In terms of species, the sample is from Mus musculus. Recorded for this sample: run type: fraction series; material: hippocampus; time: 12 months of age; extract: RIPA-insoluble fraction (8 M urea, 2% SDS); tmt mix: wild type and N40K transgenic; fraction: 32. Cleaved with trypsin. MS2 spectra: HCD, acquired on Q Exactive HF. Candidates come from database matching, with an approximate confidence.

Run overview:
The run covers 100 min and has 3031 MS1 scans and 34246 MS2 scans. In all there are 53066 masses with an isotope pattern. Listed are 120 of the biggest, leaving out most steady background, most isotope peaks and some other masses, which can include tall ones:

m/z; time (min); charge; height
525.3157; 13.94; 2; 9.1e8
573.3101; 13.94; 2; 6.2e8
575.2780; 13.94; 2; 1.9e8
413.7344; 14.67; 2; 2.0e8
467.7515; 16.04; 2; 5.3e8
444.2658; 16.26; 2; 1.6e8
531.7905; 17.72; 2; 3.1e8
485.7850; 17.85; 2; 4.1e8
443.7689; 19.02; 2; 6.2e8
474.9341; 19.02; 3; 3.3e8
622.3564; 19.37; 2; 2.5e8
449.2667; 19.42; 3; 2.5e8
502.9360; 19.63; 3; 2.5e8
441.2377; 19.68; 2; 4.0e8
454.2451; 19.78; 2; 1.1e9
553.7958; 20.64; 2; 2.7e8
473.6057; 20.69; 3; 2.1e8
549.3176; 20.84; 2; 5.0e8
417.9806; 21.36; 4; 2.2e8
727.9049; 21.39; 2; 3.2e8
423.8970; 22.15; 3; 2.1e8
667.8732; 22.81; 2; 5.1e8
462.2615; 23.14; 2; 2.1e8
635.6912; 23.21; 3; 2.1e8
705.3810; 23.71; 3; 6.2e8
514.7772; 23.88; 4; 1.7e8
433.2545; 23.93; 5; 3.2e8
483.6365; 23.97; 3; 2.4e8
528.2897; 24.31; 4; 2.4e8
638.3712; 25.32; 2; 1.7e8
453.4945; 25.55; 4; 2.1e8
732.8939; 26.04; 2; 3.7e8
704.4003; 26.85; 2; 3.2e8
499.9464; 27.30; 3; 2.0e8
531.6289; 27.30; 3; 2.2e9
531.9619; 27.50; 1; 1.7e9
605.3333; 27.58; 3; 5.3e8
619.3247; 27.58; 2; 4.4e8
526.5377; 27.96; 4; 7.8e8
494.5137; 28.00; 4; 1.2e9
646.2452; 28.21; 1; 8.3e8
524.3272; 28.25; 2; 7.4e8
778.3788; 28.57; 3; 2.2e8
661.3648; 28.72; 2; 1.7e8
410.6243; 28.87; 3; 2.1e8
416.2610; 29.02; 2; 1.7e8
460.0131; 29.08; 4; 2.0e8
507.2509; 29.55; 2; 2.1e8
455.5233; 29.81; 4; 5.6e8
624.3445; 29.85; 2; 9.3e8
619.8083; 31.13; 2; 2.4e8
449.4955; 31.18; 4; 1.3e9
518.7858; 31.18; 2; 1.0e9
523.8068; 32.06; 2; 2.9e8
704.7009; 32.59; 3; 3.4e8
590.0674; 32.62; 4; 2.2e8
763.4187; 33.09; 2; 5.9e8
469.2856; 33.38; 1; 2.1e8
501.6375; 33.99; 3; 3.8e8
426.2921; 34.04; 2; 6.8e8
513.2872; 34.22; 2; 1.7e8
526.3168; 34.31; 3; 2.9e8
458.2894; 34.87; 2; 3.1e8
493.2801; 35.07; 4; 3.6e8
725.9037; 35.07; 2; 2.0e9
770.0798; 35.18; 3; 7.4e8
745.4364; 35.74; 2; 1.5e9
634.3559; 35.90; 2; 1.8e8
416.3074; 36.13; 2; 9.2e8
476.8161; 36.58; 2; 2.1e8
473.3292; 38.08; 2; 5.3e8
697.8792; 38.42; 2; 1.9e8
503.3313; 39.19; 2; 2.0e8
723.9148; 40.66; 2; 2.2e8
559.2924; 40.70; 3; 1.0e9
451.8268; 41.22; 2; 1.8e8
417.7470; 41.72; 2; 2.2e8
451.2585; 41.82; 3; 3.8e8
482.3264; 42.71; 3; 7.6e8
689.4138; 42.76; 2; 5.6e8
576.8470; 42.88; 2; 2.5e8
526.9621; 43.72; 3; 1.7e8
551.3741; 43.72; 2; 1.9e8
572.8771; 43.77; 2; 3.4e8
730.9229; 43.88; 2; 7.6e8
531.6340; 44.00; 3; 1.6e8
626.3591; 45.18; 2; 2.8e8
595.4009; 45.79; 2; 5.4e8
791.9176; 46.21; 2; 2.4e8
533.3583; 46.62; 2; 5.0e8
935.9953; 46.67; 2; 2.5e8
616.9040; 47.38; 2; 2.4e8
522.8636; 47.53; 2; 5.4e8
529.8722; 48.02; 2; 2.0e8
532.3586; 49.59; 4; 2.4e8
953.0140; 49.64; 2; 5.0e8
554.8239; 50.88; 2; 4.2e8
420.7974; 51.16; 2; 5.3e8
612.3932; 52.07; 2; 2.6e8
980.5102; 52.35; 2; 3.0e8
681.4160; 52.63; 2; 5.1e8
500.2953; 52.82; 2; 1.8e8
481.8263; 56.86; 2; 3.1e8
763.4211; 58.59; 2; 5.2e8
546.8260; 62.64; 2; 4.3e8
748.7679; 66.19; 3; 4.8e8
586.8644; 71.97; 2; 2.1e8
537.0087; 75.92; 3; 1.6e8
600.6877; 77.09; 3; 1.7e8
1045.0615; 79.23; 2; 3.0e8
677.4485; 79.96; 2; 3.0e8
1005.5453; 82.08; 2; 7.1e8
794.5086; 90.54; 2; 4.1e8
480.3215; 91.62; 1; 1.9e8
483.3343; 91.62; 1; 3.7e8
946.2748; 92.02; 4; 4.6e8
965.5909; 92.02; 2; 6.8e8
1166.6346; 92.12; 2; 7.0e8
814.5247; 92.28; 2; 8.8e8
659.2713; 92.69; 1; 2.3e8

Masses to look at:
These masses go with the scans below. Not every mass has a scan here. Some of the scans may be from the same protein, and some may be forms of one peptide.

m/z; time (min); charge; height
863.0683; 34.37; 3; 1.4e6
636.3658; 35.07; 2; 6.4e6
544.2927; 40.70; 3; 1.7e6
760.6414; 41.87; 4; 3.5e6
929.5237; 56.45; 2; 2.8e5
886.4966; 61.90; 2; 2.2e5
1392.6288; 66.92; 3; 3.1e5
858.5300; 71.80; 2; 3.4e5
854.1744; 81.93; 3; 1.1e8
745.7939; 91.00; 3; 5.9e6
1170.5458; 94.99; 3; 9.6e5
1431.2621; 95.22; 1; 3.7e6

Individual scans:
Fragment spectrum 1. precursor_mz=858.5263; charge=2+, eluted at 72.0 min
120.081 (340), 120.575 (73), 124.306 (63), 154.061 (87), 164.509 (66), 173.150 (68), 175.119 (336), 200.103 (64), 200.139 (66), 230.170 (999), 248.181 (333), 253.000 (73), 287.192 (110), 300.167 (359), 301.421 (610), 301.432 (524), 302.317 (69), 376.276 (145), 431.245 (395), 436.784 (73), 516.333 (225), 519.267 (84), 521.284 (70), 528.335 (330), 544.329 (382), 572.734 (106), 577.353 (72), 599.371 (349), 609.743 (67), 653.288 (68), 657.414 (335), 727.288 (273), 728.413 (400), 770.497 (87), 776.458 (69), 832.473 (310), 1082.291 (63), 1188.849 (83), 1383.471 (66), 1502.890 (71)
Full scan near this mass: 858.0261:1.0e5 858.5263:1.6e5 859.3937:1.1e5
Matched peaks: nothing assigned
Peptide: unidentified

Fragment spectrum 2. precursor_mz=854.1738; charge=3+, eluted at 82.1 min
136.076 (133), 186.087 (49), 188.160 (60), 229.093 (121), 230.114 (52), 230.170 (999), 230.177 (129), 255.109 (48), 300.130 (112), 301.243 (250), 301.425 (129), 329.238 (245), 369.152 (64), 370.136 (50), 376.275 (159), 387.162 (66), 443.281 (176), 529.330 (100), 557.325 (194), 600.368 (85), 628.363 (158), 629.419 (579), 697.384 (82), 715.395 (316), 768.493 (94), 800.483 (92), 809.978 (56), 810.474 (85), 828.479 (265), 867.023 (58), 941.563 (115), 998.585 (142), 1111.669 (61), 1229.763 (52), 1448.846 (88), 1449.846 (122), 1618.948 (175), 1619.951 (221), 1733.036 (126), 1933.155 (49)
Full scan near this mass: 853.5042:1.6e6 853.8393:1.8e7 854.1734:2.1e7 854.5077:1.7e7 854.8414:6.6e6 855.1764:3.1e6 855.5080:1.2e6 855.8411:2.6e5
Matched peaks: 136.076 -> Y immonium, 186.087 -> int. NA, 229.093 -> int. NN, 230.114 -> int. TQ, 230.170 -> cleaved tag, 300.130 -> int. NNA, 301.243 -> a1, 329.238 -> b1, 376.275 -> y1, 387.162 -> int. NNAS, 443.281 -> b2, 529.330 -> a3, 557.325 -> b3, 600.368 -> a4, 628.363 -> b4, 629.419 -> y4, 697.384 -> b5-H2O, 715.395 -> b5, 768.493 -> y5-NH3, 800.483 -> a6, 809.978 -> y13 2+, 810.474 -> b6-H2O, 828.479 -> b6, 941.563 -> b7, 998.585 -> b8, 1111.669 -> b9, 1448.846 -> y11, 1449.846 -> y11 isotope, 1618.948 -> y13, 1619.951 -> y13 isotope
Peptide: [+229.1629]-VNNASLIGLGYTQTLRPGVK[+229.1629] as its M+1 isotope
Chance of being right: 90%
Source protein: Non-selective voltage-gated ion channel VDAC3 (Vdac3, Q60931)

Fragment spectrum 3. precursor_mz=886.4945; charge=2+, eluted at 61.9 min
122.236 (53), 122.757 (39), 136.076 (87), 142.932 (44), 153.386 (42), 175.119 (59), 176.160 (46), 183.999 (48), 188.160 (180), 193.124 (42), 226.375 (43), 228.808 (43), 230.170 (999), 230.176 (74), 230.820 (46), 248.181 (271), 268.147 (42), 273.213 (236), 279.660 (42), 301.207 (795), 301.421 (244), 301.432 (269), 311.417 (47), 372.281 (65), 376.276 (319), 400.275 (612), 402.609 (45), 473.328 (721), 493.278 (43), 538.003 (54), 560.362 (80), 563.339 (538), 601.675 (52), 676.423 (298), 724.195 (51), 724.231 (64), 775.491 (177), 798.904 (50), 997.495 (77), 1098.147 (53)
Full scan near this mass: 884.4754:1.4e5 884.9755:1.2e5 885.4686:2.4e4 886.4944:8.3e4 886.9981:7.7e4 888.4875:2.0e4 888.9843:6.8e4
Matched peaks: 136.076 -> Y immonium, 230.170 -> cleaved tag, 273.213 -> a1, 301.207 -> b1, 372.281 -> a2, 376.276 -> y1, 400.275 -> b2, 473.328 -> y2, 560.362 -> y3, 563.339 -> b3, 676.423 -> b4, 775.491 -> b5, 997.495 -> y6
Peptide: [+229.1629]-AVYLVC[+57.0215]NYSPK[+229.1629]
Chance of being right: 99%
Source protein: Cysteine-rich secretory protein LCCL domain-containing 1 (Crispld1, Q8CGD2) (or a close relative)

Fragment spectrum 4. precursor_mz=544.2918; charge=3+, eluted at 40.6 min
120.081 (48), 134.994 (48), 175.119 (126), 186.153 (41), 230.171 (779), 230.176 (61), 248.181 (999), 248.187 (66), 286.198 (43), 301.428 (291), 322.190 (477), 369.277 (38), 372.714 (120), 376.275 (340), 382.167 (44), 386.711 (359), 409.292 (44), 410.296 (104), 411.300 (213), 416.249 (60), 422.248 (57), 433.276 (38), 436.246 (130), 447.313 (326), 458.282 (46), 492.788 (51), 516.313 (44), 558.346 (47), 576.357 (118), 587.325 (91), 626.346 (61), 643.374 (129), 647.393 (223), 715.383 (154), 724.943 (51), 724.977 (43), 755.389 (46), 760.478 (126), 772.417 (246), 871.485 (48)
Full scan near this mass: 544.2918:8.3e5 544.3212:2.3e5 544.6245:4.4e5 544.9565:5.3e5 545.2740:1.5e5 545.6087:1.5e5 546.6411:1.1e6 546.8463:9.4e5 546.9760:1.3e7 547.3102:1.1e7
Matched peaks: 175.119 -> y1, 230.171 -> cleaved tag, 626.346 -> b4-NH3, 643.374 -> b4, 755.389 -> b5-NH3, 772.417 -> b5
Peptide: [+229.1629]-DNALELSQLENR
Chance of being right: 60%
Next best: [+229.1629]-EK[+229.1629]C[+57.0215]TYC[+57.0215]RR (prob. 10%); another sequence or form (prob. 30%)
More than one sequence is compatible with the scan.
Source protein: Angiopoietin-related protein 2 (Angptl2, Q9R045), if the peptide is right
Probable second peptide in the scan: [+229.1629]-RAADEVLAEAK[+229.1629]/3 at m/z 544.32, with 376.275 -> y1, 447.313 -> y2, 576.357 -> y3, 647.393 -> y4, 760.478 -> y5, 871.485 -> b6

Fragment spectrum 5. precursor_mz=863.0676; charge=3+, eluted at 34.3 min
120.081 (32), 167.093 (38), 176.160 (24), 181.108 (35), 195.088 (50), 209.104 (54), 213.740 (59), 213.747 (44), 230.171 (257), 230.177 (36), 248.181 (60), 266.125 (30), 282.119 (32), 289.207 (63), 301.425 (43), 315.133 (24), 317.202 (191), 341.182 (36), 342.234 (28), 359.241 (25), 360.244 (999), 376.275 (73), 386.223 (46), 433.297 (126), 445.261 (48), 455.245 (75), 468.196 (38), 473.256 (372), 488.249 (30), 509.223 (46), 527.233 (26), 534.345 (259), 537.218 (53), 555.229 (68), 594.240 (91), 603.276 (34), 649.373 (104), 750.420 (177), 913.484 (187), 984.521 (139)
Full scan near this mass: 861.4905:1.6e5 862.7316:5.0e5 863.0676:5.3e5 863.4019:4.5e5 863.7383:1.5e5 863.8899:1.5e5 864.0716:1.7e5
Matched peaks: 120.081 -> F immonium, 230.171 -> cleaved tag, 266.125 -> int. GHA, 282.119 -> int. SGH, 289.207 -> a1, 317.202 -> b1, 376.275 -> y1, 433.297 -> y2, 468.196 -> b2, 527.233 -> a3, 534.345 -> y3, 537.218 -> b3-H2O, 555.229 -> b3, 594.240 -> b4-H2O, 649.373 -> y4, 750.420 -> y5, 913.484 -> y6, 984.521 -> y7
Peptide: [+229.1629]-SC[+47.9847]SGVM[+15.9949]EFSTSGHAYTDTGK[+229.1629]
Chance of being right: 85%
Next best: another sequence or form (prob. 15%)
Source protein: a variant or close relative of Non-selective voltage-gated ion channel VDAC3 (Vdac3, Q60931)

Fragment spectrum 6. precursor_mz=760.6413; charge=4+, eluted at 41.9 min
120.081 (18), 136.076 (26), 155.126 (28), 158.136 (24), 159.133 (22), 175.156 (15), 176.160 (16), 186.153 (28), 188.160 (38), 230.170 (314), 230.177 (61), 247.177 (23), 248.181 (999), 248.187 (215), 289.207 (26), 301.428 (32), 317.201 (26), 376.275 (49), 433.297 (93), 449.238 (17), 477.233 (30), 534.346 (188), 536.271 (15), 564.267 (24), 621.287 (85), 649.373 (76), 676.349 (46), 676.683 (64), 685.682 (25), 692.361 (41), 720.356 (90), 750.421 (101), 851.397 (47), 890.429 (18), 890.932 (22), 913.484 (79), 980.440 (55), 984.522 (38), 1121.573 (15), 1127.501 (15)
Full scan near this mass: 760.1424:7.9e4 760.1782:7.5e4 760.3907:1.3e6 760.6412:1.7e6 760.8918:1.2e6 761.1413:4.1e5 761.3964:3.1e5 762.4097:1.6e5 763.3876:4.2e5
Matched peaks: 120.081 -> F immonium, 136.076 -> Y immonium, 230.170 -> cleaved tag, 376.275 -> y1, 433.297 -> y2, 534.346 -> y3, 649.373 -> y4, 692.361 -> int. K[+229.1629]SC[+57.0215]S, 750.421 -> y5, 913.484 -> y6, 984.522 -> y7, 1121.573 -> y8
Peptide: [+229.1629]-TK[+229.1629]SC[+57.0215]SGVMEFSTSGHAYTDTGK[+229.1629] as its M+1 isotope
Chance of being right: 90%
Source protein: a variant or close relative of Non-selective voltage-gated ion channel VDAC3 (Vdac3, Q60931)

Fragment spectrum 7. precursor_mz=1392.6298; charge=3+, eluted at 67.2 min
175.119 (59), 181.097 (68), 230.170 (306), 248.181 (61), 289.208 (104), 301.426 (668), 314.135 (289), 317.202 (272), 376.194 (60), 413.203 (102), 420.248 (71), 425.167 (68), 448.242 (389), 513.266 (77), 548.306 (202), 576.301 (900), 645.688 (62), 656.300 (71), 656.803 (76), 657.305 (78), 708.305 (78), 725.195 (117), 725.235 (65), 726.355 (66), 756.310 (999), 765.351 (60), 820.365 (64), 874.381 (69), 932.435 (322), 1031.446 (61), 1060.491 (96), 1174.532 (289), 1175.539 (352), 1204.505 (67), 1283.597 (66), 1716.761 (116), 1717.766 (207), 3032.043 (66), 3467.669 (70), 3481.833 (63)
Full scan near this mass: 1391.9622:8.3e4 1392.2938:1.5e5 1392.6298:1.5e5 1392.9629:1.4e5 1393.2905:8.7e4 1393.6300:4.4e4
Matched peaks: 175.119 -> y1, 230.170 -> cleaved tag, 289.208 -> a1, 314.135 -> int. PTD, 317.202 -> b1, 376.194 -> y3, 413.203 -> int. PTDV, 420.248 -> a2, 448.242 -> b2, 513.266 -> int. PSTGAV, 548.306 -> a3, 576.301 -> b3, 656.300 -> b10 2+, 656.803 -> b10 2+ isotope, 657.305 -> b10 2+ 2nd isotope, 756.310 -> y6, 932.435 -> b7, 1060.491 -> b8, 1174.532 -> b9, 1175.539 -> b9 isotope, 1204.505 -> y10, 1716.761 -> y16, 1717.766 -> y16 isotope
Peptide: [+229.1629]-SMQPGSDQNHFC[+57.0215]QPTDVAVEPSTGAVFVSDGYC[+57.0215]NSR as its M+2 isotope
Chance of being right: 85%
Next best: another sequence or form (prob. 15%)
Source protein: Peptidyl-glycine alpha-amidating monooxygenase (Pam, P97467)

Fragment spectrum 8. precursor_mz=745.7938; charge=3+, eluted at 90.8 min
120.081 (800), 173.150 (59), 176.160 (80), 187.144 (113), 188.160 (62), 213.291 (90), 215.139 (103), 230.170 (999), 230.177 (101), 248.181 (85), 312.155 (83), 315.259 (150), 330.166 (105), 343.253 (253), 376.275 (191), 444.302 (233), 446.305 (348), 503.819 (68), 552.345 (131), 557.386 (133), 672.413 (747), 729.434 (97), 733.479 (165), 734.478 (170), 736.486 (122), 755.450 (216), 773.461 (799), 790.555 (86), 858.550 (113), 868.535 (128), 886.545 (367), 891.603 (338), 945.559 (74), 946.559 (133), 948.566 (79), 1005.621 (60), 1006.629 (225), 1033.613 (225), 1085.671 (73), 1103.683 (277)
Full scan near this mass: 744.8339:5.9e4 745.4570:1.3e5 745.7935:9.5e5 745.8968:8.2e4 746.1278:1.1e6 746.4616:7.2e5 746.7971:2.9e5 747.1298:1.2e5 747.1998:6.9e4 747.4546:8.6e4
Matched peaks: 120.081 -> F immonium, 187.144 -> int. TL-CO, 215.139 -> int. TL, 230.170 -> cleaved tag, 312.155 -> int. VPN[+0.9840], 315.259 -> a1, 330.166 -> int. TLD, 343.253 -> b1, 376.275 -> y1, 444.302 -> b2, 446.305 -> y4 2+, 503.819 -> y5 2+, 552.345 -> y6 2+, 557.386 -> b3, 672.413 -> b4, 755.450 -> b5-H2O, 773.461 -> b5, 790.555 -> y3, 858.550 -> a6, 868.535 -> b6-H2O, 886.545 -> b6, 891.603 -> y4, 1005.621 -> a7, 1006.629 -> y5, 1033.613 -> b7, 1085.671 -> y6-H2O, 1103.683 -> y6
Peptide: [+229.1629]-LTLDTIFVPN[+0.9840]TGK[+229.1629]K[+229.1629]
Chance of being right: 99%
Source protein: Non-selective voltage-gated ion channel VDAC3 (Vdac3, Q60931)

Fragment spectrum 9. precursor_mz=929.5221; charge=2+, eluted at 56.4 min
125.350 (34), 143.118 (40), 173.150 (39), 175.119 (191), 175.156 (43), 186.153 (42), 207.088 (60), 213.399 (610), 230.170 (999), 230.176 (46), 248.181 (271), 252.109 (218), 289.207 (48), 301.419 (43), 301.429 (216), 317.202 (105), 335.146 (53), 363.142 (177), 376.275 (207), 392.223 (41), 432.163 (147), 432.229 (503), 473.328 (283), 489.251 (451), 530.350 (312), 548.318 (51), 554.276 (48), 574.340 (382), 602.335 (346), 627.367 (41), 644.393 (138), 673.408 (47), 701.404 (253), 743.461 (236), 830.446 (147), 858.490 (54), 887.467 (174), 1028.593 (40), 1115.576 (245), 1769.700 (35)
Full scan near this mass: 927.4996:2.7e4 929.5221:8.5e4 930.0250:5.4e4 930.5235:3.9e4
Matched peaks: 230.170 -> cleaved tag, 289.207 -> a1, 317.202 -> b1, 376.275 -> y1, 432.229 -> b2, 473.328 -> y2, 489.251 -> b3, 530.350 -> y3, 574.340 -> a4, 602.335 -> b4, 627.367 -> y4-NH3, 644.393 -> y4, 673.408 -> a5, 701.404 -> b5, 743.461 -> y5, 830.446 -> b6, 858.490 -> y6, 887.467 -> b7, 1028.593 -> y8, 1115.576 -> b9
Peptide: [+229.1629]-SDGIVEGIDVNGPK[+229.1629]
Chance of being right: 99%
Source protein: UBX domain-containing protein 7 (Ubxn7, Q6P5G6)

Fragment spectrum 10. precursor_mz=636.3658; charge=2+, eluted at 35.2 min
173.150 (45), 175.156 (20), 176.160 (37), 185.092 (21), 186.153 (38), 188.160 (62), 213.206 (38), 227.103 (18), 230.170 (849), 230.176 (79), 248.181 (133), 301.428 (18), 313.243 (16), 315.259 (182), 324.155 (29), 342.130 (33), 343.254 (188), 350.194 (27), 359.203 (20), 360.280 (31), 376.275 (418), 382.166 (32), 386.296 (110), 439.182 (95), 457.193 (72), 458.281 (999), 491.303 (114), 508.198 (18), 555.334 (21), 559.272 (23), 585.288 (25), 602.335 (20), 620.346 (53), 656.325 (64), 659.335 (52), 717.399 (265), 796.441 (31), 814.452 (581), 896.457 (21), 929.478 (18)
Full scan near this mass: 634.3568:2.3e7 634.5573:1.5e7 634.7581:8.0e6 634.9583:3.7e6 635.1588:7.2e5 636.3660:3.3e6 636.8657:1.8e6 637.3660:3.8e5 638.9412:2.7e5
Matched peaks: 227.103 -> int. PE, 230.170 -> cleaved tag, 315.259 -> a1, 324.155 -> int. PPE, 342.130 -> int. PED, 343.254 -> b1, 350.194 -> y4-H2O 2+, 359.203 -> y4 2+, 376.275 -> y1, 439.182 -> int. DPPE, 458.281 -> b2, 491.303 -> y2, 555.334 -> b3, 602.335 -> y3-H2O, 620.346 -> y3, 717.399 -> y4, 796.441 -> y5-H2O, 814.452 -> y5, 896.457 -> b6, 929.478 -> y6
Peptide: [+229.1629]-LDPPEDK[+229.1629]
Chance of being right: 99%
Source protein: Pre-mRNA-splicing factor RBM22 (Rbm22, Q8BHS3)

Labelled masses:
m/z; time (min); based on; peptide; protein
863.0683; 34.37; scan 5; [+229.1629]-SC[+47.9847]SGVM[+15.9949]EFSTSGHAYTDTGK[+229.1629]; a variant or close relative of Vdac3
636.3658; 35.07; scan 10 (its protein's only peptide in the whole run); [+229.1629]-LDPPEDK[+229.1629]; Rbm22 (rests on one peptide)
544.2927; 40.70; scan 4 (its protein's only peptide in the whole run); [+229.1629]-DNALELSQLENR (uncertain); Angptl2, if the peptide is right (rests on one peptide)
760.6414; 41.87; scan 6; [+229.1629]-TK[+229.1629]SC[+57.0215]SGVMEFSTSGHAYTDTGK[+229.1629] as its M+1 isotope; a variant or close relative of Vdac3
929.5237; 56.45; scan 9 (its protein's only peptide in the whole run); [+229.1629]-SDGIVEGIDVNGPK[+229.1629]; Ubxn7 (rests on one peptide)
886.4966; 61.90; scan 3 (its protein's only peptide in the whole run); [+229.1629]-AVYLVC[+57.0215]NYSPK[+229.1629]; Crispld1 (or a close relative) (rests on one peptide)
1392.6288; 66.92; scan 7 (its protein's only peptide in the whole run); [+229.1629]-SMQPGSDQNHFC[+57.0215]QPTDVAVEPSTGAVFVSDGYC[+57.0215]NSR as its M+2 isotope; Pam (rests on one peptide)
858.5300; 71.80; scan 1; unknown; -
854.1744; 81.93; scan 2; [+229.1629]-VNNASLIGLGYTQTLRPGVK[+229.1629] as its M+1 isotope; Vdac3
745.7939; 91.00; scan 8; [+229.1629]-LTLDTIFVPN[+0.9840]TGK[+229.1629]K[+229.1629]; Vdac3
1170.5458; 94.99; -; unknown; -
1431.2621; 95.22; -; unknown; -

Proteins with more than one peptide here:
- Scans 2, 5, 6 and 8: 4 peptides of Non-selective voltage-gated ion channel VDAC3 (Vdac3, Q60931) or of its close relatives.